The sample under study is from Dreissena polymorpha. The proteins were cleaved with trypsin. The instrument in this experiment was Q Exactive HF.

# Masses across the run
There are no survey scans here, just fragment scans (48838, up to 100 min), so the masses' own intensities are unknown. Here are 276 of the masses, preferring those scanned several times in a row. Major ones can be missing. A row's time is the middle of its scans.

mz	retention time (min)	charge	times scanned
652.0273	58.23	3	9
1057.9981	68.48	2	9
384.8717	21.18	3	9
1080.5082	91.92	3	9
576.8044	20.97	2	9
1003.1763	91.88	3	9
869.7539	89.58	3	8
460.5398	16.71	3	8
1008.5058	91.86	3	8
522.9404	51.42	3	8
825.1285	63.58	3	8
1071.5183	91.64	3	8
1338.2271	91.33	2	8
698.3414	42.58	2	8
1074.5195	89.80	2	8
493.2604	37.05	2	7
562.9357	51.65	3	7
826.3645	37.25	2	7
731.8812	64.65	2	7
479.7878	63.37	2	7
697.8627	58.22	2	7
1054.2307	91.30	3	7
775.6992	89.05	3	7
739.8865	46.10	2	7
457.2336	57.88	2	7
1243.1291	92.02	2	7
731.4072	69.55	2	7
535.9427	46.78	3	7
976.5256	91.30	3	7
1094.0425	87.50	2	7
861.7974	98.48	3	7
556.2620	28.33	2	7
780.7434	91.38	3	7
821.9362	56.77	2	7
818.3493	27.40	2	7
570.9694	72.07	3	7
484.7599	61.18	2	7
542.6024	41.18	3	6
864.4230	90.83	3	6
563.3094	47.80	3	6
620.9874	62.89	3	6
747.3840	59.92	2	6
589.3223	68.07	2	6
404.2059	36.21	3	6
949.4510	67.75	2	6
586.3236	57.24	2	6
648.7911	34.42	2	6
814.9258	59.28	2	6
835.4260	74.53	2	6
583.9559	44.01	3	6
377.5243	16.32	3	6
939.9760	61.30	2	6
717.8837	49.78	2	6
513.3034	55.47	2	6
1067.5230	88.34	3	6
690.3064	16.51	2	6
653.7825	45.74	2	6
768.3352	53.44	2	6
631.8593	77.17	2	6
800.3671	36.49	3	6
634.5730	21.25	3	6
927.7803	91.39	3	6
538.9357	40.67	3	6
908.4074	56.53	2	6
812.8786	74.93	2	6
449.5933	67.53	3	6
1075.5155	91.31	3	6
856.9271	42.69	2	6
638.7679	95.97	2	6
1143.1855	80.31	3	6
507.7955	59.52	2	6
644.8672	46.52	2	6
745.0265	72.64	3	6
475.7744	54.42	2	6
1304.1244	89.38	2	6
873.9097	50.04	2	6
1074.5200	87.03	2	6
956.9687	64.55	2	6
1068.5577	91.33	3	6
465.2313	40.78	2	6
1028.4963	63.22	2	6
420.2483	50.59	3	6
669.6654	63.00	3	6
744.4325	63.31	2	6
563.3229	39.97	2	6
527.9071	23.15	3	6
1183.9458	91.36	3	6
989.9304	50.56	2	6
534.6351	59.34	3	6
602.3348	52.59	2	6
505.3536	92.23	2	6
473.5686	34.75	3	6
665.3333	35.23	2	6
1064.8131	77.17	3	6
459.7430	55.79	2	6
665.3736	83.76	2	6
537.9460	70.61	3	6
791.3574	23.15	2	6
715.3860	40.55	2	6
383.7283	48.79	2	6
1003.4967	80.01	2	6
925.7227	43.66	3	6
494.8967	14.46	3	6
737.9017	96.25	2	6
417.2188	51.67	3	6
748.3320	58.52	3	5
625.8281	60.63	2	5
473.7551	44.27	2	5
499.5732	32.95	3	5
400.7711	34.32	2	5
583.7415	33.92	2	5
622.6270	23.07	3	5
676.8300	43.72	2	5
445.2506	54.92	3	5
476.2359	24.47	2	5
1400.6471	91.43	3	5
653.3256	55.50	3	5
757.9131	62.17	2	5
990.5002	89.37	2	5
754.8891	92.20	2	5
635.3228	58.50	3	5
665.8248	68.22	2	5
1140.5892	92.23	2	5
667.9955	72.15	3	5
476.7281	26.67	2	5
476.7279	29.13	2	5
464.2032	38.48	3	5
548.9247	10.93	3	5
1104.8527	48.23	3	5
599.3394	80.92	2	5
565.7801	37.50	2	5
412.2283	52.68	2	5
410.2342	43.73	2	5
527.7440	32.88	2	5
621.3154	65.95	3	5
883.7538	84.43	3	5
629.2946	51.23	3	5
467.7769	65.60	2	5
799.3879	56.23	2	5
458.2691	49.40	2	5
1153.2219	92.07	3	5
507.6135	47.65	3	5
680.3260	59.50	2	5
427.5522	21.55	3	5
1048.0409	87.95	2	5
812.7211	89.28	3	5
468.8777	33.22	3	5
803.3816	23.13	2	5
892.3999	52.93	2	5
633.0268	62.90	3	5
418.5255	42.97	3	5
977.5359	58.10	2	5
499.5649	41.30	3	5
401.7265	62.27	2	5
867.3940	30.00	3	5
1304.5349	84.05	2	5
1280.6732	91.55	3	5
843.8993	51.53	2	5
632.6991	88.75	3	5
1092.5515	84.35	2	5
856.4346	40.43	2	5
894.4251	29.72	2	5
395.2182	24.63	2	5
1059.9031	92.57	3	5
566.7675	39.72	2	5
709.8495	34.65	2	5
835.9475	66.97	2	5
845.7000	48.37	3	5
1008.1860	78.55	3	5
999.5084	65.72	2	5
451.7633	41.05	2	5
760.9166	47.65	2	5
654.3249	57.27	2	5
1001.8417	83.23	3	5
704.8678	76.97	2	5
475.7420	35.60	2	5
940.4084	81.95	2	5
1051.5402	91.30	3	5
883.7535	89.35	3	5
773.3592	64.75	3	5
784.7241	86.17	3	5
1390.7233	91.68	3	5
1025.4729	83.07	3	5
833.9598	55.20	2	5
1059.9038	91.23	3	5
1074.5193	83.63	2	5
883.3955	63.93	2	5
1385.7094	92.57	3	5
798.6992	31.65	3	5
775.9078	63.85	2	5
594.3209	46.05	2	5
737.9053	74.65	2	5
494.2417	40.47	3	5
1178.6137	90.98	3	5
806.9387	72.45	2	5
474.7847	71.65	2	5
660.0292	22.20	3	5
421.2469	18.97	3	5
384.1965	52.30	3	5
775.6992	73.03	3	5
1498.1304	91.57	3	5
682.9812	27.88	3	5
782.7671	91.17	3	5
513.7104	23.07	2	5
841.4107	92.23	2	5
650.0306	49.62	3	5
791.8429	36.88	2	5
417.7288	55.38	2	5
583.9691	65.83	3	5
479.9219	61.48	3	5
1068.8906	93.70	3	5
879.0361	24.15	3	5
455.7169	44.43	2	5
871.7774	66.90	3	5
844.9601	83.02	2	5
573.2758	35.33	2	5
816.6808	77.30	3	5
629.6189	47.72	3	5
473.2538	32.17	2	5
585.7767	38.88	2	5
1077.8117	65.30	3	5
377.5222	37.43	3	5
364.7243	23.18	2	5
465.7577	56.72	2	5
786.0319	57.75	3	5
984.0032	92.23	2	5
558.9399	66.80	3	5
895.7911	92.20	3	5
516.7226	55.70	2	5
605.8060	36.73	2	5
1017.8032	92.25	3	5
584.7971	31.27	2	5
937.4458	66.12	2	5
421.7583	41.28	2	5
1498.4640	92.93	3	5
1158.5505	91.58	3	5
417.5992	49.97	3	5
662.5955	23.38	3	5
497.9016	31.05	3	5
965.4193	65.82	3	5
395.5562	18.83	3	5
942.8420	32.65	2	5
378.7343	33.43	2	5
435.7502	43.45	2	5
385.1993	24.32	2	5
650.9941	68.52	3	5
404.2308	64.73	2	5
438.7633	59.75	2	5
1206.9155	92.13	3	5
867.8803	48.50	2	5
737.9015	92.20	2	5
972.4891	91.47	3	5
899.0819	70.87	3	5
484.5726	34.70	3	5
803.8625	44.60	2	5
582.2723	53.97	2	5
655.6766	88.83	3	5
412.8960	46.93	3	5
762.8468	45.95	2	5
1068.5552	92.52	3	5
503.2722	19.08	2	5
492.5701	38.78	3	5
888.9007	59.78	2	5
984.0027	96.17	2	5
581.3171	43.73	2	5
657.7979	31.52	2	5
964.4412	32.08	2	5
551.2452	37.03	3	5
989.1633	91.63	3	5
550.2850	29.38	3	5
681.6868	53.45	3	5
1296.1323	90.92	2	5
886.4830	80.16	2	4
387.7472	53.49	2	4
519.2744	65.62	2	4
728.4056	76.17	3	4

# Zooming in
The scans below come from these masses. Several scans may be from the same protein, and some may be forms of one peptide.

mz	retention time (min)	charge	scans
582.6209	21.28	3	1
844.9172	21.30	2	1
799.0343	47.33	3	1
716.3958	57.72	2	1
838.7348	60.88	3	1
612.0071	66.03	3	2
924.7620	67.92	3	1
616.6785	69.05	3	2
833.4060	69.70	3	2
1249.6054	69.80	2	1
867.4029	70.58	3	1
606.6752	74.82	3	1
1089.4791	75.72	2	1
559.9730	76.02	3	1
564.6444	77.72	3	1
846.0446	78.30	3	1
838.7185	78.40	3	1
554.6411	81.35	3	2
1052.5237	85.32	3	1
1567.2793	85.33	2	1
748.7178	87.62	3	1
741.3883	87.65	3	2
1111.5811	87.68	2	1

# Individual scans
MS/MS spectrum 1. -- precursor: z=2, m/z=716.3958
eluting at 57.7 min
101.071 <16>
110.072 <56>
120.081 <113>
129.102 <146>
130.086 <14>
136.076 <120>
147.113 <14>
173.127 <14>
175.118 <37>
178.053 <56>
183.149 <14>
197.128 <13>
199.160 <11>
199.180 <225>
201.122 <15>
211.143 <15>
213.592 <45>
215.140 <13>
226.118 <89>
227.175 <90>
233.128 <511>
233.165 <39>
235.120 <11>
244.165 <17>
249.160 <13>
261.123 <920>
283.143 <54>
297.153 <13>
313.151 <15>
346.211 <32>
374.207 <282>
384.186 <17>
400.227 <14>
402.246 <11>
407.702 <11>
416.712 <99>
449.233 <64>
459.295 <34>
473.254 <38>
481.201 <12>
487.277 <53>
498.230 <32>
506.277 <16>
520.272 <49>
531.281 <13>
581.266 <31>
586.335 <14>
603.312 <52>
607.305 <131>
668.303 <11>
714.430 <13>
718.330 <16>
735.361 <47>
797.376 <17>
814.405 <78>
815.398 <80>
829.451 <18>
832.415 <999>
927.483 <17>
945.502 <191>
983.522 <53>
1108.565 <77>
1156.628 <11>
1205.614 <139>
Proposed peptide: ILPYLPQSANTSK - 99%
Source protein: Reelin (DPMN_004902, A0A9D4RW06)
Fragment assignments: 147.113: y1 +K, 449.233: y4 +NTS, 520.272: y5 +A, 607.305: y6 +S, 735.361: y7 +Q, 832.415: y8 +P, 416.712: y8++, 945.502: y9 +L, 473.254: y9++, 1108.565: y10 +Y, 1205.614: y11 +P, 603.312: y11++, 227.175: b2 +IL, 129.102: y1-H2O, 130.086: y1-NH3, 718.330: y7-NH3, 814.405: y8-H2O, 407.702: y8-H2O++, 927.483: y9-H2O, 199.180: a2, 183.149: int LP-CO, 211.143: int LP, 226.118: int PQ, 233.128: int PY-CO, 261.123: int PY, 313.151: int PQS, 374.207: int LPY, 384.186: int PQSA, 498.230: int PQSAN, 101.071: Imm-Q, 136.076: Imm-Y

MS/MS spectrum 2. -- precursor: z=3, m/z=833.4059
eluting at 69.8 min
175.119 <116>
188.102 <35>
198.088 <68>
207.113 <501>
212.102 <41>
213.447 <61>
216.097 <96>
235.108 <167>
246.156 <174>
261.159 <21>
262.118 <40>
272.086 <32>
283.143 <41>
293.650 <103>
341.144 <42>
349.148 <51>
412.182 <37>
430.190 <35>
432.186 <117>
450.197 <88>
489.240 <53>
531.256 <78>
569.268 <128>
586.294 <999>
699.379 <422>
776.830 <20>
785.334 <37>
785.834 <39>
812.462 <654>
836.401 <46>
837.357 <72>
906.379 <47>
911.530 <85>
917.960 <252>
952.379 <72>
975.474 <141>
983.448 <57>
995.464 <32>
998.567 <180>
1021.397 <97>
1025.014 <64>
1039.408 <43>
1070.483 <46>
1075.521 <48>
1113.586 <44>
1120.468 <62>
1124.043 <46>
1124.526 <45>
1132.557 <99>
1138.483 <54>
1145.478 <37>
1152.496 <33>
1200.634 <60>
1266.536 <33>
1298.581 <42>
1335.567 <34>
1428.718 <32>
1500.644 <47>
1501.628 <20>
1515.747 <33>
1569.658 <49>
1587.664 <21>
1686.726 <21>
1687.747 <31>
Proposed peptide: SFNTVDYRSPMSDSVLLPNEAR - 99%
Source protein: Reelin (DPMN_004902, A0A9D4RW06)
Fragment assignments: 175.119: y1 +R, 246.156: y2 +A, 188.102: y3++ +E, 489.240: y4 +N, 586.294: y5 +P, 293.650: y5++, 699.379: y6 +L, 812.462: y7 +L, 911.530: y8 +V, 998.567: y9 +S, 1113.586: y10 +D, 1200.634: y11 +S, 1428.718: y13 +PM, 1515.747: y14 +S, 917.960: y16++ +YR, 975.474: y17++ +D, 1025.014: y18++ +V, 1075.521: y19++ +T, 1132.557: y20++ +N, 235.108: b2 +SF, 349.148: b3 +N, 450.197: b4 +T, 983.448: b8, 1070.483: b9 +S, 1298.581: b11 +PM, 1500.644: b13 +SD, 1587.664: b14 +S, 1686.726: b15 +V, 569.268: y5-NH3, 1124.043: y20-NH3++, 432.186: b4-H2O, 531.256: b5-H2O, 1569.658: b14-H2O, 785.334: b14-H2O++, 785.834: b14-NH3++, 207.113: a2, 198.088: int NT-H2O, 212.102: int PN, 216.097: int NT, 262.118: int FN, 341.144: int PNE, 412.182: int PNEA, 430.190: int NTVD

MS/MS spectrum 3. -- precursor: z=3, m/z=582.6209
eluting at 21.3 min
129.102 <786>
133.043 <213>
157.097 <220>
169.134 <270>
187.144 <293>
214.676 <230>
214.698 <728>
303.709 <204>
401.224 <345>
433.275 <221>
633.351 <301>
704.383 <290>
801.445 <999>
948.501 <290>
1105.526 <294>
Proposed peptide: VGSNSPVSGC[Carbamidomethyl]PAAEK[Carbamidomethyl]TK - 35%; else none of these - 65%
Source protein: Reelin (DPMN_004902, A0A9D4RW06), if the peptide is right
Fragment assignments: 433.275: y3 +K[Carbamidomethyl]TK, 633.351: y5 +AE, 704.383: y6 +A, 801.445: y7 +P, 401.224: y7++, 1105.526: y10 +SGC[Carbamidomethyl], 157.097: b2 +VG, 129.102: a2, 133.043: Imm-C(cam)

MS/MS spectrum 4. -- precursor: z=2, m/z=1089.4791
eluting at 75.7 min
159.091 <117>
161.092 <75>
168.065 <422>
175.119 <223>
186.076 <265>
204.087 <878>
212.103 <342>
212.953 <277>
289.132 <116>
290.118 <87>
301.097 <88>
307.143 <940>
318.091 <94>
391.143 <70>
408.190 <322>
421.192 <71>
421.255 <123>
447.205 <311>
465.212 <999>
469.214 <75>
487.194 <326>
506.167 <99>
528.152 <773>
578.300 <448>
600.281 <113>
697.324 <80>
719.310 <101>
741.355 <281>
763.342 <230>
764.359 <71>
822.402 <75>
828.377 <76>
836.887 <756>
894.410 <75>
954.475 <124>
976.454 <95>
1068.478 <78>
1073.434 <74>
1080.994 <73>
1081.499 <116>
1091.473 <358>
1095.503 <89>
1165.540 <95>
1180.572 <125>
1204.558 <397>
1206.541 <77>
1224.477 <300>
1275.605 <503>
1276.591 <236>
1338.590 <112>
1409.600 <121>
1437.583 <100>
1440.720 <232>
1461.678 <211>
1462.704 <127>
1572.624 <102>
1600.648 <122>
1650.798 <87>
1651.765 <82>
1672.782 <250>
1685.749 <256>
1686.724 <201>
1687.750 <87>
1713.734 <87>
Proposed peptide: TSSDDPNWALDNVYIGTC[Carbamidomethyl]K plus a sodium ion in place of a proton (+21.982 Da), site not determined - 90%
Source protein: Reelin (DPMN_004902, A0A9D4RW06)
Fragment assignments: 307.143: y2 +C[Carbamidomethyl]K, 408.190: y3 +T, 465.212: y4 +G, 578.300: y5 +I, 741.355: y6 +Y, 954.475: y8 +NV, 1091.473: y9 +D[Cation:Na], 1204.558: y10 +L, 1275.605: y11 +A, 1461.678: y12 +W, 1672.782: y14 +PN, 836.887: y14++, 894.410: y15++ +D, 391.143: b4, 506.167: b5 +D, 1224.477: b11, 1437.583: b13 +NV, 1600.648: b14 +Y, 1713.734: b15 +I, 289.132: y2-H2O, 290.118: y2-NH3, 447.205: y4-H2O, 822.402: y7-H2O, 828.377: y14-NH3++, 161.092: a2, 1409.600: a13, 1685.749: a15, 212.103: int PN, 318.091: int SDD, 719.310: int PNWALD[Cation:Na], 159.091: Imm-W

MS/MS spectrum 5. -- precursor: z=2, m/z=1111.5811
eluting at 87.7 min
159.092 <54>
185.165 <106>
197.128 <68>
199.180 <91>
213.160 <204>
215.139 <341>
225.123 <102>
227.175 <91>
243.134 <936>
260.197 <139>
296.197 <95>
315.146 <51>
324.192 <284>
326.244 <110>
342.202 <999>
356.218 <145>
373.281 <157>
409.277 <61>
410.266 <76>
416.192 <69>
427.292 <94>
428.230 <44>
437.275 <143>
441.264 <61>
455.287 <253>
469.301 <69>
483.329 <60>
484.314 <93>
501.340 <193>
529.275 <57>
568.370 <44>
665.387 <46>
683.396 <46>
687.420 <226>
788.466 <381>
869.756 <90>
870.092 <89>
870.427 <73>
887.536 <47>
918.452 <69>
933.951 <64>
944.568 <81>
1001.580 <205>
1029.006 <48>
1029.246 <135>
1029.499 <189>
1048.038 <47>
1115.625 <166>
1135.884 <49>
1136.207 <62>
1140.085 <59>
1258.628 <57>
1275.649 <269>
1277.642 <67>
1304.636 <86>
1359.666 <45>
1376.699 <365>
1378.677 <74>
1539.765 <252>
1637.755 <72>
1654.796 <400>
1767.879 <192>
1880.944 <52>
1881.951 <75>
Proposed peptide: ELVLLDYTC[Carbamidomethyl]NGGVTWQLLK - 99%
Source protein: Reelin (DPMN_004902, A0A9D4RW06)
Fragment assignments: 260.197: y2 +LK, 373.281: y3 +L, 501.340: y4 +Q, 687.420: y5 +W, 788.466: y6 +T, 887.536: y7 +V, 1001.580: y9 +GG, 1115.625: y10 +N, 1275.649: y11 +C[Carbamidomethyl], 1376.699: y12 +T, 1539.765: y13 +Y, 1654.796: y14 +D, 1767.879: y15 +L, 1880.944: y16 +L, 243.134: b2 +EL, 342.202: b3 +V, 455.287: b4 +L, 568.370: b5 +L, 683.396: b6 +D, 483.329: y4-H2O, 484.314: y4-NH3, 1258.628: y11-NH3, 1359.666: y12-NH3, 1637.755: y14-NH3, 225.123: b2-H2O, 324.192: b3-H2O, 437.275: b4-H2O, 665.387: b6-H2O, 215.139: a2, 427.292: a4, 185.165: int LV-CO, 199.180: int LL-CO, 213.160: int LV, 227.175: int LL, 315.146: int WQ, 326.244: int LVL, 416.192: int TWQ, 428.230: int WQL, 529.275: int TWQL, 159.092: Imm-W, 1881.951: y16 iso1

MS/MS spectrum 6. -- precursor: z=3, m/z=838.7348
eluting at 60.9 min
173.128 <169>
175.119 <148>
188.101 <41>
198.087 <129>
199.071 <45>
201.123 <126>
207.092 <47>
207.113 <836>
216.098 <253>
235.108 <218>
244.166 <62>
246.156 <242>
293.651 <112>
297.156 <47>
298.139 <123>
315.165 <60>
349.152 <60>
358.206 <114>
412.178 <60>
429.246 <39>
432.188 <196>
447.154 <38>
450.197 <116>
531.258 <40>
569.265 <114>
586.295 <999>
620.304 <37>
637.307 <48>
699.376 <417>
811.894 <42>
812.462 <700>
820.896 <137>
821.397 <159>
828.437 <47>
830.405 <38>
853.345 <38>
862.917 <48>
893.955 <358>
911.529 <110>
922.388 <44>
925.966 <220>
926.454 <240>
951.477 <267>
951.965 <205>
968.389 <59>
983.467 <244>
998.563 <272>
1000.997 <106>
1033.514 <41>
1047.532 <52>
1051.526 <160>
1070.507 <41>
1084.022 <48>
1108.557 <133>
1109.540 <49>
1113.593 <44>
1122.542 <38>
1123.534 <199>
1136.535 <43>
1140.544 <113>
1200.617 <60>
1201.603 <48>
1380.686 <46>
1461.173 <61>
Against scan 2, the neutral mass is about 15.99 Da heavier. Shared peaks include scan 2's y5, y5++, y6, y7, y8, y9, y10 and y11. Moved by the same mass, divided by the ion's charge: scan 2's y16++ to 925.966, y20++ to 1140.544.
Proposed peptide: SFNTVDYRSPM[Oxidation]SDSVLLPNEAR - 99%
Source protein: Reelin (DPMN_004902, A0A9D4RW06)
Fragment assignments: 175.119: y1 +R, 246.156: y2 +A, 188.101: y3++ +E, 586.295: y5 +PN, 293.651: y5++, 699.376: y6 +L, 812.462: y7 +L, 911.529: y8 +V, 998.563: y9 +S, 1113.593: y10 +D, 1200.617: y11 +S, 925.966: y16++, 1140.544: y20++, 235.108: b2 +SF, 349.152: b3 +N, 450.197: b4 +T, 983.467: b8, 1070.507: b9 +S, 569.265: y5-NH3, 893.955: y16-CH4SO++, 1108.557: y20-CH4SO++, 432.188: b4-H2O, 531.258: b5-H2O, 207.113: a2, 173.128: int TV-CO, 198.087: int NT-H2O, 201.123: int TV, 216.098: int NT, 297.156: int NTV-H2O, 315.165: int NTV, 447.154: int PM[Oxidation]SD

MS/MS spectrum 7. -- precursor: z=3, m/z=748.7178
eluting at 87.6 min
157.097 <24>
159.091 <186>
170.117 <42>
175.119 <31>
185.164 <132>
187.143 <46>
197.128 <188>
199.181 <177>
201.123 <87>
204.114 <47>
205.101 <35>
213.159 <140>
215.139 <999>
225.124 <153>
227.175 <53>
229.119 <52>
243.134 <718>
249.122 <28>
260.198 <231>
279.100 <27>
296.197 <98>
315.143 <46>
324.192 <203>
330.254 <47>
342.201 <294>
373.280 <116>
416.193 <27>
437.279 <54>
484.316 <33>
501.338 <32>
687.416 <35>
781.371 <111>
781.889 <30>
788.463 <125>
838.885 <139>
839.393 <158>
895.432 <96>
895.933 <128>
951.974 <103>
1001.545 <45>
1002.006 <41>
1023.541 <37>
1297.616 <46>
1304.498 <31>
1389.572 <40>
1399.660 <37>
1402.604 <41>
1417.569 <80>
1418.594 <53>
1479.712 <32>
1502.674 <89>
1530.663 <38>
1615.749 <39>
Proposed peptide: none found

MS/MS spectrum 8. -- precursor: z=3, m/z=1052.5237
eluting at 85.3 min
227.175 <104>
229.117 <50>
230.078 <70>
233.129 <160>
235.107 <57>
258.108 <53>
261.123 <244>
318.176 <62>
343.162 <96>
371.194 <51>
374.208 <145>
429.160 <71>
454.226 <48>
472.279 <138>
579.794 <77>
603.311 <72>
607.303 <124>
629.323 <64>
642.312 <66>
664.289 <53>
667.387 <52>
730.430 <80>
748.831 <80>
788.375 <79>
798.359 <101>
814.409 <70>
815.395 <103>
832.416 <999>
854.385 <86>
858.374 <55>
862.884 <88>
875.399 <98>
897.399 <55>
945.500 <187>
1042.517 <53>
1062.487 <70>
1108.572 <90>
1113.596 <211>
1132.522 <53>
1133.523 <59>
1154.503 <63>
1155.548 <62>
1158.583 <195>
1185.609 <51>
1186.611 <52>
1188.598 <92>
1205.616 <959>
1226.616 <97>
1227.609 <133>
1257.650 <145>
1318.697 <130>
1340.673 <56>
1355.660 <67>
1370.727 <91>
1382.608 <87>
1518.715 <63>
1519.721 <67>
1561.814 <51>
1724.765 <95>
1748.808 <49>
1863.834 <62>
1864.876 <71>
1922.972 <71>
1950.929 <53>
Proposed peptide: FSGGQGQNVWALDNVEILPYLPQSANTSK + a sodium ion in place of a proton (+21.982 Da) (site open) - 40%; else none of these - 60%
Source protein: Reelin (DPMN_004902, A0A9D4RW06), if the peptide is right
Fragment assignments: 607.303: y6, 832.416: y8 +PQ, 945.500: y9 +L, 1108.572: y10 +Y, 1205.616: y11 +P, 603.311: y11++, 1318.697: y12 +L, 235.107: b2 +FS, 875.399: b9, 1132.522: b11 +WA, 1382.608: b13 +LD[Cation:Na], 1724.765: b16 +NVE, 1950.929: b18 +IL, 814.409: y8-H2O, 815.395: y8-NH3, 1188.598: y11-NH3, 858.374: b9-NH3, 227.175: int IL, 229.117: int VE, 233.129: int PY-CO, 261.123: int PY, 343.162: int NVE, 374.208: int LPY, 1133.523: b11 iso1

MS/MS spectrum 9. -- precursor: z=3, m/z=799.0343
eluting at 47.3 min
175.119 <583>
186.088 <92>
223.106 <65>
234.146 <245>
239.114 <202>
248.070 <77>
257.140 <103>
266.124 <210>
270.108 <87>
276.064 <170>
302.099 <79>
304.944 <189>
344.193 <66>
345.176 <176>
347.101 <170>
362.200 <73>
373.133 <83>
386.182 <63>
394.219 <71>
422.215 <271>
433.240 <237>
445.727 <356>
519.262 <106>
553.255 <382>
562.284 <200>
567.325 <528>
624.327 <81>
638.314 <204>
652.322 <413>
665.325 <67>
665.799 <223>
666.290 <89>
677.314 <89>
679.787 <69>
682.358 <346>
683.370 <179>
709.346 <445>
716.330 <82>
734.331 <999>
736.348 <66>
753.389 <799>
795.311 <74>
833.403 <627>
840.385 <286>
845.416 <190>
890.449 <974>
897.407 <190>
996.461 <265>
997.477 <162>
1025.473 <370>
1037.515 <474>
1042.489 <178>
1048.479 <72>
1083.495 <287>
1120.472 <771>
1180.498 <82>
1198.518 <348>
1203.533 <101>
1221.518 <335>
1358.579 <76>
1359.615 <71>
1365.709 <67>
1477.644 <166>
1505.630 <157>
Proposed peptide: C[Carbamidomethyl]DAEYRPLDTHFHADTYKR - 99%
Source protein: Reelin (DPMN_004902, A0A9D4RW06)
Fragment assignments: 175.119: y1 +R, 567.325: y4 +TYK, 682.358: y5 +D, 753.389: y6 +A, 890.449: y7 +H, 445.727: y7++, 1037.515: y8 +F, 519.262: y8++, 638.314: y10++ +TH, 276.064: b2 +C[Carbamidomethyl]D, 347.101: b3 +A, 795.311: b6 +EYR, 1120.472: b9 +PLD, 1221.518: b10 +T, 1358.579: b11 +H, 679.787: b11++, 665.325: y5-NH3, 248.070: a2, 239.114: int TH, 386.182: int THF

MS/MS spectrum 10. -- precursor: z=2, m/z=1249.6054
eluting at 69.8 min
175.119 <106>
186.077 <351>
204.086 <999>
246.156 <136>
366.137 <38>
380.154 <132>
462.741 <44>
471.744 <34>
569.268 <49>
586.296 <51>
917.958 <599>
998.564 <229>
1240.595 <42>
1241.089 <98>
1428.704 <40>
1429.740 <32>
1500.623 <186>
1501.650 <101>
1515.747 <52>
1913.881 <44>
Same neutral mass as scan 2, in a different charge state and at about the same time. The peaks in common include scan 2's y1, y2, y5, y9, y13, y14 and y16++.
Proposed peptide: SFNTVDYRSPMSDSVLLPNEAR - 90%
Source protein: Reelin (DPMN_004902, A0A9D4RW06)
Fragment assignments: 175.119: y1 +R, 246.156: y2 +A, 586.296: y5 +PNE, 998.564: y9, 1428.704: y13, 1515.747: y14 +S, 917.958: y16++ +YR, 569.268: y5-NH3, 1240.595: precursor-H2O++, 1241.089: precursor-NH3++

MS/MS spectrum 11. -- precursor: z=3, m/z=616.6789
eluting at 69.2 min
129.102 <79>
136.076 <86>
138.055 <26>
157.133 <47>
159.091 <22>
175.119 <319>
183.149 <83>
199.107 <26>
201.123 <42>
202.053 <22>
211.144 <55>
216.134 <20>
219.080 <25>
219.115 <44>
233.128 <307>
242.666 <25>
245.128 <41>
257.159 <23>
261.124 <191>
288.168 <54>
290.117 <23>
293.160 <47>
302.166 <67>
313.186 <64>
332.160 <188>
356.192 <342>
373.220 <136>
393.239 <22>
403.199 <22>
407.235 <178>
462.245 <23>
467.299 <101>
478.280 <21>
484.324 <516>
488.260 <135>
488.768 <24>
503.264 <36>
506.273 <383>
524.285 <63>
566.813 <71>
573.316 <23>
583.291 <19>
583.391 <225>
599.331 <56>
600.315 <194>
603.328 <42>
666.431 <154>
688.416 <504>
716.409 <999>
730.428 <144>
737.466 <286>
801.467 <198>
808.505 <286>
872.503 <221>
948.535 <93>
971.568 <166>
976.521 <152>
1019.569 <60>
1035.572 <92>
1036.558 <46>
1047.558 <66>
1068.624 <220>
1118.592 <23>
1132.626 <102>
Proposed peptide: unidentified

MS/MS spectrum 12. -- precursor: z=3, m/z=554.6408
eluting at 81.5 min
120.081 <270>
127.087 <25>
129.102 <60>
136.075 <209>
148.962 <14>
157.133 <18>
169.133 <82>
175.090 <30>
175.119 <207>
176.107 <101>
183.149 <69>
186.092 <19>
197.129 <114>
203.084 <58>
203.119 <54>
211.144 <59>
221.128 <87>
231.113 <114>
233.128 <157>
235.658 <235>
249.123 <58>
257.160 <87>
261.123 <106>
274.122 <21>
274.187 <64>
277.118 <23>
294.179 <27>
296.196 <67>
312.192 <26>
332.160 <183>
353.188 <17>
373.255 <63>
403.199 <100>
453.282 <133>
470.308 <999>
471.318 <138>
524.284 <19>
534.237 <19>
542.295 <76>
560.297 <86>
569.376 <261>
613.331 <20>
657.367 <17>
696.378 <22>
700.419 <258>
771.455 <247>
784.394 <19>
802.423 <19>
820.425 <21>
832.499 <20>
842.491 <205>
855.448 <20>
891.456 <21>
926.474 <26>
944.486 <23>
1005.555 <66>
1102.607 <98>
Proposed peptide: FTTPLPYAAMVPVVR - 99%
Source protein: Reelin (DPMN_004902, A0A9D4RW06)
Fragment assignments: 175.119: y1 +R, 274.187: y2 +V, 373.255: y3 +V, 470.308: y4 +P, 235.658: y4++, 569.376: y5 +V, 700.419: y6 +M, 771.455: y7 +A, 842.491: y8 +A, 1005.555: y9 +Y, 1102.607: y10 +P, 249.123: b2 +FT, 657.367: b6, 820.425: b7 +Y, 891.456: b8 +A, 257.160: y2-NH3, 453.282: y4-NH3, 231.113: b2-H2O, 332.160: b3-H2O, 542.295: b5-H2O, 944.486: b9-H2O, 221.128: a2, 169.133: int VP-CO, 175.090: int AM-CO, 183.149: int PL-CO, 197.129: int VP, 203.084: int AM, 211.144: int PL, 233.128: int PY-CO, 261.123: int PY, 274.122: int AAM, 294.179: int TPL-H2O, 296.196: int VPV, 312.192: int TPL, 403.199: int PYAA, 534.237: int PYAAM, 613.331: int PLPYAA, 120.081: Imm-F, 136.075: Imm-Y

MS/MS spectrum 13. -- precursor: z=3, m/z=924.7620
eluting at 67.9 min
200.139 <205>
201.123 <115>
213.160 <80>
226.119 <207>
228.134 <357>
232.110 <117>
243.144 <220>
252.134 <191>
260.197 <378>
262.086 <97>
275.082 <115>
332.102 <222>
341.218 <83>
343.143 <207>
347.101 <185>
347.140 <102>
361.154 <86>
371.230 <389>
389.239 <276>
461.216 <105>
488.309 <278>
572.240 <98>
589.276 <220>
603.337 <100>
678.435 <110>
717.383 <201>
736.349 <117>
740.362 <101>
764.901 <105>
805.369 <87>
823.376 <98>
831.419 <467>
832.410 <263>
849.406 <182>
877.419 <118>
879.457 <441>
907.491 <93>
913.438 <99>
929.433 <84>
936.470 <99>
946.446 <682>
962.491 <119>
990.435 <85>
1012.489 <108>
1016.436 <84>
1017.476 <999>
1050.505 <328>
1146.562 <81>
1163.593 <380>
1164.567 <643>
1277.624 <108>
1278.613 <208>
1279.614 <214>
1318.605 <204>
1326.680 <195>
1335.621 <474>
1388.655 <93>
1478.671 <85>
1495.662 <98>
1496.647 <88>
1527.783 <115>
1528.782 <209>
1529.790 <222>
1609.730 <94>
Proposed peptide: NKM[Oxidation]AQFSLNLNC[Carbamidomethyl]GNFADNNDVELK - 99%
Source protein: Reelin (DPMN_004902, A0A9D4RW06)
Fragment assignments: 260.197: y2 +LK, 389.239: y3 +E, 488.309: y4 +V, 603.337: y5 +D, 717.383: y6 +N, 831.419: y7 +N, 946.446: y8 +D, 1017.476: y9 +A, 1164.567: y10 +F, 1278.613: y11 +N, 1335.621: y12 +G, 1495.662: y13 +C[Carbamidomethyl], 243.144: b2 +NK, 461.216: b4 +M[Oxidation]A, 589.276: b5 +Q, 736.349: b6 +F, 823.376: b7 +S, 936.470: b8 +L, 1050.505: b9 +N, 1163.593: b10 +L, 1277.624: b11 +N, 371.230: y3-H2O, 929.433: y8-NH3, 1318.605: y12-NH3, 226.119: b2-NH3, 572.240: b5-NH3, 805.369: b7-H2O, 1146.562: b10-NH3, 200.139: int LN-CO, 201.123: int SL, 228.134: int LN, 275.082: int NC[Carbamidomethyl], 332.102: int NC[Carbamidomethyl]G, 341.218: int LNL, 347.140: int M[Oxidation]AQ, 1279.614: y11 iso1

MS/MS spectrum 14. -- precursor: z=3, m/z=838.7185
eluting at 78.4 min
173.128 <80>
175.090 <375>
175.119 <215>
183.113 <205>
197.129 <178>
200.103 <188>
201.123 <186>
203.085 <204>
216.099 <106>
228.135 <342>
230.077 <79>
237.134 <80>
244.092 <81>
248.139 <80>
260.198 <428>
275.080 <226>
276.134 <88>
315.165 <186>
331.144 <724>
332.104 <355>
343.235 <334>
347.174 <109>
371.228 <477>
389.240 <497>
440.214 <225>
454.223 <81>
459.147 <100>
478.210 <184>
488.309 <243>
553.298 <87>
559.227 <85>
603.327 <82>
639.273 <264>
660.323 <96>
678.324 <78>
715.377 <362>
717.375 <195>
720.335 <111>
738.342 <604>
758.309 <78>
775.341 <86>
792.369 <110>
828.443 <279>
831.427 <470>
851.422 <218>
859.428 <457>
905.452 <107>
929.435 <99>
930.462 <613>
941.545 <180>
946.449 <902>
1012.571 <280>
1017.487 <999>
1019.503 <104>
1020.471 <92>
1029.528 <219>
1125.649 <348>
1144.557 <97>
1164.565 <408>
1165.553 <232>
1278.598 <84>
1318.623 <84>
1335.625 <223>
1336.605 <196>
Compared with scan 13, this peptide measures about 258.13 Da lighter. Recurring here: scan 13's y5, y6, y7, y8, y9, y10, y11 and y12. Shifted by that mass: that scan's b4 to 203.085 (b2 here), b5 to 331.144 (b3 here), b6 to 478.210 (b4 here), b8 to 678.324 (b6 here), b9 to 792.369 (b7 here).
Proposed peptide: MAQFSLNLNC[Carbamidomethyl]GNFADNNDVELK - 99%
Source protein: Reelin (DPMN_004902, A0A9D4RW06)
Fragment assignments: 260.198: y2 +LK, 389.240: y3 +E, 488.309: y4 +V, 603.327: y5 +D, 717.375: y6 +N, 831.427: y7 +N, 946.449: y8 +D, 1017.487: y9 +A, 1164.565: y10 +F, 1278.598: y11 +N, 1335.625: y12 +G, 203.085: b2 +MA, 331.144: b3 +Q, 478.210: b4 +F, 678.324: b6 +SL, 792.369: b7 +N, 905.452: b8 +L, 1019.503: b9 +N, 371.228: y3-H2O, 929.435: y8-NH3, 660.323: b6-H2O, 775.341: b7-NH3, 175.090: a2, 173.128: int SL-CO, 183.113: int SL-H2O, 200.103: int AQ, 201.123: int SL, 228.135: int LN, 230.077: int DN, 248.139: int QF-CO, 275.080: int NC[Carbamidomethyl], 276.134: int QF, 315.165: int SLN, 332.104: int NC[Carbamidomethyl]G, 347.174: int AQF, 459.147: int DNND

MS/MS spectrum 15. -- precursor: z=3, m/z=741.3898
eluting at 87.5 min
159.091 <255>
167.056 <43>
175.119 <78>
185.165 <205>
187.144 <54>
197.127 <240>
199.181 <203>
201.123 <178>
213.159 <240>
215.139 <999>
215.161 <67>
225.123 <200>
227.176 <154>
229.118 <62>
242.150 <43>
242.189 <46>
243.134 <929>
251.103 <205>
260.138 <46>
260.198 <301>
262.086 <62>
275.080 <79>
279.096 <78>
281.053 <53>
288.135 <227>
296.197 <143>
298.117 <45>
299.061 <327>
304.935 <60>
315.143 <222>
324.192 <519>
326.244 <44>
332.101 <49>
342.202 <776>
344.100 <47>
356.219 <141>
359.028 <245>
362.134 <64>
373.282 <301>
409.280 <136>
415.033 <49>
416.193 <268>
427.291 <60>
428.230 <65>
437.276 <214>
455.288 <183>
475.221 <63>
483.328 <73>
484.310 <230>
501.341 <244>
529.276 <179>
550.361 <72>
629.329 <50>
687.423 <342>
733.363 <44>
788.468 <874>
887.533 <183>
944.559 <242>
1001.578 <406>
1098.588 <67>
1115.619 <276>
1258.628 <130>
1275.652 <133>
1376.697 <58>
Same neutral mass as scan 5, at another charge and at about the same time. Recurring here: that scan's y4, y5, y6, y7, y9, y10, y11 and y12.
Proposed peptide: ELVLLDYTC[Carbamidomethyl]NGGVTWQLLK - 99%
Source protein: Reelin (DPMN_004902, A0A9D4RW06)
Fragment assignments: 260.198: y2 +LK, 373.282: y3 +L, 187.144: y3++, 501.341: y4 +Q, 687.423: y5 +W, 788.468: y6 +T, 887.533: y7 +V, 944.559: y8 +G, 1001.578: y9 +G, 1115.619: y10 +N, 1275.652: y11 +C[Carbamidomethyl], 1376.697: y12 +T, 243.134: b2 +EL, 342.202: b3 +V, 455.288: b4 +L, 242.189: y2-H2O, 483.328: y4-H2O, 484.310: y4-NH3, 1098.588: y10-NH3, 1258.628: y11-NH3, 629.329: y11-H2O++, 225.123: b2-H2O, 324.192: b3-H2O, 437.276: b4-H2O, 550.361: b5-H2O, 215.139: a2, 427.291: a4, 185.165: int LV-CO, 199.181: int LL-CO, 201.123: int VT, 213.159: int LV, 227.176: int LL, 229.118: int LD, 242.150: int QL, 251.103: int DY-CO, 260.138: int TW-CO, 262.086: int TC[Carbamidomethyl], 275.080: int C[Carbamidomethyl]N, 279.096: int DY, 288.135: int TW, 315.143: int WQ, 326.244: int LVL, 332.101: int C[Carbamidomethyl]NG, 416.193: int TWQ, 428.230: int WQL, 529.276: int TWQL, 159.091: Imm-W

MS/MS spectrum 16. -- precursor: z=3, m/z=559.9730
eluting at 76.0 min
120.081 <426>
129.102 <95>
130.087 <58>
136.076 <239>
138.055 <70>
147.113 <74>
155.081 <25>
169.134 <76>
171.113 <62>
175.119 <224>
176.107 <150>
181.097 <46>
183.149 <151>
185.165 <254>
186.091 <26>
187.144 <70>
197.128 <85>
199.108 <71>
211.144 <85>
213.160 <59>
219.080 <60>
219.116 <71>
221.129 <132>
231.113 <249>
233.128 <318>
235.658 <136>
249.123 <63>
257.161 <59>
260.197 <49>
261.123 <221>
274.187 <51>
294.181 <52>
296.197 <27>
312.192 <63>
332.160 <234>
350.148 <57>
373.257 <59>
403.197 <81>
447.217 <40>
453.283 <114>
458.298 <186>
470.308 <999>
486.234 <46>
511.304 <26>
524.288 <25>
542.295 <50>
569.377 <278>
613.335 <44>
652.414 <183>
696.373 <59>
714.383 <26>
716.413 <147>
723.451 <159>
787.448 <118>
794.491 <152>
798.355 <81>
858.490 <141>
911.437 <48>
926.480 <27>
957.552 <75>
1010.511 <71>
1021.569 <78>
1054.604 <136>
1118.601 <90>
Relative to scan 12, this peptide measures about 16.00 Da heavier. Shared peaks include scan 12's b2, y1, y2, y3, y4, y4++ and y5. Moved by the same mass: that scan's y6 to 716.413, y7 to 787.448, y8 to 858.490, y10 to 1118.601.
Proposed peptide: FTTPLPYAAM[Oxidation]VPVVR - 99%
Source protein: Reelin (DPMN_004902, A0A9D4RW06)
Fragment assignments: 175.119: y1 +R, 274.187: y2 +V, 373.257: y3 +V, 470.308: y4 +P, 235.658: y4++, 569.377: y5 +V, 716.413: y6 +M[Oxidation], 787.448: y7 +A, 858.490: y8 +A, 1118.601: y10 +PY, 249.123: b2 +FT, 257.161: y2-NH3, 453.283: y4-NH3, 652.414: y6-CH4SO, 723.451: y7-CH4SO, 794.491: y8-CH4SO, 957.552: y9-CH4SO, 1054.604: y10-CH4SO, 231.113: b2-H2O, 332.160: b3-H2O, 542.295: b5-H2O, 221.129: a2, 169.134: int VP-CO, 171.113: int TP-CO, 181.097: int TP-H2O, 183.149: int PL-CO, 197.128: int VP, 199.108: int TP, 211.144: int PL, 219.080: int AM[Oxidation], 233.128: int PY-CO, 261.123: int PY, 294.181: int TPL-H2O, 296.197: int VPV, 312.192: int TPL, 403.197: int PYAA, 613.335: int PLPYAA, 120.081: Imm-F, 136.076: Imm-Y

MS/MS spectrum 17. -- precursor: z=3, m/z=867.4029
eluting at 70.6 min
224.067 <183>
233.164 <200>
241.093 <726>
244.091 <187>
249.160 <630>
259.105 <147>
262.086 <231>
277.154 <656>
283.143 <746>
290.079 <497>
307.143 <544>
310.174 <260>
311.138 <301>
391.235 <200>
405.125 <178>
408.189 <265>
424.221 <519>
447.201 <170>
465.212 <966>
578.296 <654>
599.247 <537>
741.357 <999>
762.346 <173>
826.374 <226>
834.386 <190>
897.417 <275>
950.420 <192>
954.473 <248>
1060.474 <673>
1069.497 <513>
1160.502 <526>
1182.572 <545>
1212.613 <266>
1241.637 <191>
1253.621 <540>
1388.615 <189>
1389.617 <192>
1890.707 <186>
Proposed peptide: WEKTSSDDPNWALDNVYIGTC[Carbamidomethyl]K isolated at M+1 - 90%
Source protein: Reelin (DPMN_004902, A0A9D4RW06)
Fragment assignments: 307.143: y2 +C[Carbamidomethyl]K, 408.189: y3 +T, 465.212: y4 +G, 578.296: y5 +I, 741.357: y6 +Y, 954.473: y8 +NV, 1069.497: y9 +D, 1182.572: y10 +L, 1253.621: y11 +A, 447.201: y4-H2O, 249.160: int YI-CO, 262.086: int TC[Carbamidomethyl], 277.154: int YI, 405.125: int SSDD

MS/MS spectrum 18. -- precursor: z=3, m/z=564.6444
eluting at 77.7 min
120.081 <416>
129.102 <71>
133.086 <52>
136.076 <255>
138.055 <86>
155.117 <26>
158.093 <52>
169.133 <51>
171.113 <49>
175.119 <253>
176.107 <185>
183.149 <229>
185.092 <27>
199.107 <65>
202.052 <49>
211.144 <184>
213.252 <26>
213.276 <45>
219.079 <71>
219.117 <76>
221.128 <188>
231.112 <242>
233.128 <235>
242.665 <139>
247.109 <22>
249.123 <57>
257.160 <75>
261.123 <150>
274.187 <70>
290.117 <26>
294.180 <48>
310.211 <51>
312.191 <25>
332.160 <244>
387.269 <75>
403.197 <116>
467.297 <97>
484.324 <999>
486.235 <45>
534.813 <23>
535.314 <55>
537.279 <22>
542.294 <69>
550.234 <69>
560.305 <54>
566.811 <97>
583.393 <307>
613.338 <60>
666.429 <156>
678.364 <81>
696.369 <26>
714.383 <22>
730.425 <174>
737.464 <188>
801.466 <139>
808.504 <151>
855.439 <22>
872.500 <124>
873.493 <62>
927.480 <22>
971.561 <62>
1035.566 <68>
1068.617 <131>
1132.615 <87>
Proposed peptide: no confident match

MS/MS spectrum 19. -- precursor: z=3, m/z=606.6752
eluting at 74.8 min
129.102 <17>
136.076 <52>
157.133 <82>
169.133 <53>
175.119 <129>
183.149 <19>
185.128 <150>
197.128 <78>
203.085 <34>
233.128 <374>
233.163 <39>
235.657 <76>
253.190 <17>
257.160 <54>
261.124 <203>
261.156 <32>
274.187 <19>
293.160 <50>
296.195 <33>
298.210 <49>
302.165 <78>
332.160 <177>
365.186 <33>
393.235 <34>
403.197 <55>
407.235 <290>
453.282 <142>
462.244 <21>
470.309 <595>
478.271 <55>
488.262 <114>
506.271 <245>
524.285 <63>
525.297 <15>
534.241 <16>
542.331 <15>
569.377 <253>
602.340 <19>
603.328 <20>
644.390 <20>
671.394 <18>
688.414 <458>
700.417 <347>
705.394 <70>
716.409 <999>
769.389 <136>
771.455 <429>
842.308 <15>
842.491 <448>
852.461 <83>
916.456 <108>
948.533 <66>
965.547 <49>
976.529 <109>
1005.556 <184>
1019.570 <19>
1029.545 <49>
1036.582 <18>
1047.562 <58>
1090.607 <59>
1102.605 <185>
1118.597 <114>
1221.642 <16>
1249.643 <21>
Relative to scan 12, the neutral mass is about 156.10 Da heavier. Recurring here: scan 12's y4, y4++, y5, y6, y7, y8, y9 and y10. Shifted by that mass: scan 12's b7 to 976.529 (b8 here), b8 to 1047.562 (b9 here).
Proposed peptide: RFTTPLPYAAMVPVVR - 99%
Source protein: Reelin (DPMN_004902, A0A9D4RW06)
Fragment assignments: 175.119: y1 +R, 274.187: y2 +V, 470.309: y4 +PV, 235.657: y4++, 569.377: y5 +V, 700.417: y6 +M, 771.455: y7 +A, 842.491: y8 +A, 1005.556: y9 +Y, 1102.605: y10 +P, 506.271: b4, 603.328: b5 +P, 302.165: b5++, 716.409: b6 +L, 407.235: b7++ +P, 976.529: b8 +Y, 1047.562: b9 +A, 524.285: b9++, 1118.597: b10 +A, 1249.643: b11 +M, 257.160: y2-NH3, 453.282: y4-NH3, 488.262: b4-H2O, 293.160: b5-H2O++, 1029.545: b9-H2O, 688.414: a6, 948.533: a8, 1019.570: a9, 1090.607: a10, 1221.642: a11, 169.133: int VP-CO, 197.128: int VP, 203.085: int AM, 233.128: int PY-CO, 261.124: int PY, 296.195: int VPV, 332.160: int PYA, 403.197: int PYAA, 534.241: int PYAAM, 136.076: Imm-Y

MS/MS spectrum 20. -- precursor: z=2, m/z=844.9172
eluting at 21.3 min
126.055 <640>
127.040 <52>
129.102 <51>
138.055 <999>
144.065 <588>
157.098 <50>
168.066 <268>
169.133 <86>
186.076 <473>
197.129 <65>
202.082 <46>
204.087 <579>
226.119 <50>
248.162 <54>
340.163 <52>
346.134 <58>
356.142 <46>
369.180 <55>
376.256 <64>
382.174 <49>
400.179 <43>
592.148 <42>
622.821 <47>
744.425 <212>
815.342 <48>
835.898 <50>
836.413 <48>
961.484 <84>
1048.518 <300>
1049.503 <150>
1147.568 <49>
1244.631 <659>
Proposed peptide: VGSNSPVSGC[Carbamidomethyl]PAAEKTK - 99%
Source protein: Reelin (DPMN_004902, A0A9D4RW06)
Fragment assignments: 248.162: y2 +TK, 376.256: y3 +K, 744.425: y7, 961.484: y9 +GC[Carbamidomethyl], 1048.518: y10 +S, 1147.568: y11 +V, 1244.631: y12 +P, 622.821: y12++, 157.098: b2 +VG, 226.119: b3-H2O, 340.163: b4-H2O, 129.102: a2, 835.898: precursor-H2O++, 836.413: precursor-NH3++, 346.134: int GSNS, 369.180: int PAAE

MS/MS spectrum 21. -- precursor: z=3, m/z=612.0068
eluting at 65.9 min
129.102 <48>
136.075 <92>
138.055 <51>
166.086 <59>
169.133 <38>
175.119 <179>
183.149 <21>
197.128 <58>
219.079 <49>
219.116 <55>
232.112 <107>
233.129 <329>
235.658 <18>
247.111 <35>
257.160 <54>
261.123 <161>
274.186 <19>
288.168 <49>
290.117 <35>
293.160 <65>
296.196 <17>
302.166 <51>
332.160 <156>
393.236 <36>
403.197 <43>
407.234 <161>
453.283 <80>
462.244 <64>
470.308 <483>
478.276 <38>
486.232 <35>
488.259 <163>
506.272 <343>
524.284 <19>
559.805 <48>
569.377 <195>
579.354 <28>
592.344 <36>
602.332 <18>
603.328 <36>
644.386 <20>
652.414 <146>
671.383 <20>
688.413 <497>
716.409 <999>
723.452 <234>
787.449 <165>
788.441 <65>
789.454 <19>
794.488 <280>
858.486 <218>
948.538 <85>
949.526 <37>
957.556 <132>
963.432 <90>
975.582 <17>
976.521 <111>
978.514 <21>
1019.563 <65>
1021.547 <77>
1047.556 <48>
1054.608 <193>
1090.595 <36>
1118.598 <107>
Compared with scan 19, the neutral mass is about 15.99 Da heavier. The peaks in common include scan 19's b9, b9++, b10, y1, y2, y4, y4++ and y5. Moved by the same mass: scan 19's y7 to 787.449, y8 to 858.486, y9 to 1021.547.
Proposed peptide: RFTTPLPYAAM[Oxidation]VPVVR - 99%
Source protein: Reelin (DPMN_004902, A0A9D4RW06)
Fragment assignments: 175.119: y1 +R, 274.186: y2 +V, 470.308: y4 +PV, 235.658: y4++, 569.377: y5 +V, 787.449: y7 +AM[Oxidation], 858.486: y8 +A, 1021.547: y9 +Y, 506.272: b4, 603.328: b5 +P, 302.166: b5++, 716.409: b6 +L, 407.234: b7++ +P, 976.521: b8 +Y, 1047.556: b9 +A, 524.284: b9++, 1118.598: b10 +A, 559.805: b10++, 257.160: y2-NH3, 453.283: y4-NH3, 652.414: y6-CH4SO, 723.452: y7-CH4SO, 794.488: y8-CH4SO, 957.556: y9-CH4SO, 1054.608: y10-CH4SO, 488.259: b4-H2O, 293.160: b5-H2O++, 478.276: a4, 688.413: a6, 1019.563: a9, 169.133: int VP-CO, 197.128: int VP, 219.079: int AM[Oxidation], 219.116: int M[Oxidation]V-CO, 233.129: int PY-CO, 247.111: int M[Oxidation]V, 261.123: int PY, 290.117: int AAM[Oxidation], 296.196: int VPV, 332.160: int PYA, 403.197: int PYAA, 136.075: Imm-Y

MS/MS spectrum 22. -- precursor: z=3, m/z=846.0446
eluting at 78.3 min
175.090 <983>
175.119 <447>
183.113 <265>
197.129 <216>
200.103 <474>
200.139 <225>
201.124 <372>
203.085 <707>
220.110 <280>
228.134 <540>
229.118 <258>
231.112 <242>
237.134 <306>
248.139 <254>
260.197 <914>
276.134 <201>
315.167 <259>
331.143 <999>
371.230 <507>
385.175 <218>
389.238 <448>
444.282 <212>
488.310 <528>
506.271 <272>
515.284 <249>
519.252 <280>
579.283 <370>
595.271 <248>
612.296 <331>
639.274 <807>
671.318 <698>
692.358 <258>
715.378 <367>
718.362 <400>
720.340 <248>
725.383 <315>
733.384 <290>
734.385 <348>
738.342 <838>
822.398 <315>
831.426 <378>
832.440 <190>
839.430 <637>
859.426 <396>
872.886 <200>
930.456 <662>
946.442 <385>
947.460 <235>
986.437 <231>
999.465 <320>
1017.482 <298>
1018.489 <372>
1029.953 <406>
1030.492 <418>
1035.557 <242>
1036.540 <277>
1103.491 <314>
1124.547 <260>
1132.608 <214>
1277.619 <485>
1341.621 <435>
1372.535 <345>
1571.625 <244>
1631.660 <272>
Proposed peptide: not identified

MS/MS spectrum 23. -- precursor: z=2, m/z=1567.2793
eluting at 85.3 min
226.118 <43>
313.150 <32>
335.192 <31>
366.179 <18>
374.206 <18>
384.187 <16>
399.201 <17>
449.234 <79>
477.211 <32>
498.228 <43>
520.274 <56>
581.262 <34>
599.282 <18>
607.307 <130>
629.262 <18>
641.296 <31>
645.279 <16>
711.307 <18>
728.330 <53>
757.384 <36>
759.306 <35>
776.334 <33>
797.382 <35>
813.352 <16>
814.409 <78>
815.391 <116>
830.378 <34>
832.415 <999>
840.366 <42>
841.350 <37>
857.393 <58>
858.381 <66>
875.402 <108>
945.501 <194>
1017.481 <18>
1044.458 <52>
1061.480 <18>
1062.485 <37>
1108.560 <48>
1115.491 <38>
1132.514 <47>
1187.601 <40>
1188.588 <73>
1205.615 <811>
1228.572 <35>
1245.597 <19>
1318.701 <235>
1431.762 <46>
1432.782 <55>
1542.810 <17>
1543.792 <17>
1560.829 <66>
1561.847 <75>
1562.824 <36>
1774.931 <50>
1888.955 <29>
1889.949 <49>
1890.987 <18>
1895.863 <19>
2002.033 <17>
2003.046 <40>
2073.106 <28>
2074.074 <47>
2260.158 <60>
Relative to scan 1, the neutral mass is about 1701.77 Da heavier. Shared peaks include that scan's y4, y5, y6, y8, y9, y10 and y11.
Proposed peptide: FSGGQGQNVWALDNVEILPYLPQSANTSK - 99%
Source protein: Reelin (DPMN_004902, A0A9D4RW06)
Fragment assignments: 335.192: y3 +TSK, 449.234: y4 +N, 520.274: y5 +A, 607.307: y6 +S, 832.415: y8 +PQ, 945.501: y9 +L, 1108.560: y10 +Y, 1205.615: y11 +P, 1318.701: y12 +L, 1431.762: y13 +I, 1560.829: y14 +E, 1888.955: y17 +DNV, 2002.033: y18 +L, 2073.106: y19 +A, 477.211: b5, 776.334: b8 +GQN, 875.402: b9 +V, 1061.480: b10 +W, 1132.514: b11 +A, 1245.597: b12 +L, 814.409: y8-H2O, 815.391: y8-NH3, 1187.601: y11-H2O, 1188.588: y11-NH3, 1542.810: y14-H2O, 1543.792: y14-NH3, 759.306: b8-NH3, 857.393: b9-H2O, 858.381: b9-NH3, 1044.458: b10-NH3, 1115.491: b11-NH3, 1228.572: b12-NH3, 226.118: int PQ, 313.150: int PQS, 374.206: int LPY, 384.187: int PQSA, 399.201: int GQNV, 498.228: int PQSAN, 599.282: int PQSANT, 1889.949: y17 iso1, 2003.046: y18 iso1

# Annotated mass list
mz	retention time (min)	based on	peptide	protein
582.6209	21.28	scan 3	VGSNSPVSGC[Carbamidomethyl]PAAEK[Carbamidomethyl]TK (only a guess)	Reelin (A0A9D4RW06), if the peptide is right
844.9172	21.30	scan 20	VGSNSPVSGC[Carbamidomethyl]PAAEKTK	Reelin (A0A9D4RW06)
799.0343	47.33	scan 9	C[Carbamidomethyl]DAEYRPLDTHFHADTYKR	Reelin (A0A9D4RW06)
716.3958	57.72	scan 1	ILPYLPQSANTSK	Reelin (A0A9D4RW06)
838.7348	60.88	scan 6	SFNTVDYRSPM[Oxidation]SDSVLLPNEAR	Reelin (A0A9D4RW06)
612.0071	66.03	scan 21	RFTTPLPYAAM[Oxidation]VPVVR	Reelin (A0A9D4RW06)
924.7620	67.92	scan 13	NKM[Oxidation]AQFSLNLNC[Carbamidomethyl]GNFADNNDVELK	Reelin (A0A9D4RW06)
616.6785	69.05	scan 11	unknown	-
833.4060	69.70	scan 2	SFNTVDYRSPMSDSVLLPNEAR	Reelin (A0A9D4RW06)
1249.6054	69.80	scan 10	SFNTVDYRSPMSDSVLLPNEAR	Reelin (A0A9D4RW06)
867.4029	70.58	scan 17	WEKTSSDDPNWALDNVYIGTC[Carbamidomethyl]K isolated at M+1	Reelin (A0A9D4RW06)
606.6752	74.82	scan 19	RFTTPLPYAAMVPVVR	Reelin (A0A9D4RW06)
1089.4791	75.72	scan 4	TSSDDPNWALDNVYIGTC[Carbamidomethyl]K with a sodium ion in place of a proton (+21.982 Da); the site is not settled	Reelin (A0A9D4RW06)
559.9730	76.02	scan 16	FTTPLPYAAM[Oxidation]VPVVR	Reelin (A0A9D4RW06)
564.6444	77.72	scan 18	unknown	-
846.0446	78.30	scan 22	unknown	-
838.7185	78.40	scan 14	MAQFSLNLNC[Carbamidomethyl]GNFADNNDVELK	Reelin (A0A9D4RW06)
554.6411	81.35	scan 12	FTTPLPYAAMVPVVR	Reelin (A0A9D4RW06)
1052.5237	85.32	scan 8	FSGGQGQNVWALDNVEILPYLPQSANTSK plus a sodium ion in place of a proton (+21.982 Da), site not determined (only a guess)	Reelin (A0A9D4RW06), if the peptide is right
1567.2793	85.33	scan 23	FSGGQGQNVWALDNVEILPYLPQSANTSK	Reelin (A0A9D4RW06)
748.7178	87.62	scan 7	unknown	-
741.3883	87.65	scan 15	ELVLLDYTC[Carbamidomethyl]NGGVTWQLLK	Reelin (A0A9D4RW06)
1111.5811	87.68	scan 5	ELVLLDYTC[Carbamidomethyl]NGGVTWQLLK	Reelin (A0A9D4RW06)

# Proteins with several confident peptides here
- Scans 1, 2, 4, 5, 6, 9, 10, 12, 13, 14, 15, 16, 17, 19, 20, 21 and 23: 12 peptides of Reelin (DPMN_004902, A0A9D4RW06). These scans cover residues 656-708, 729-747, 750-765, 768-789 and 890-947 of its 1178 residues. Scans 3 and 8 may belong here too.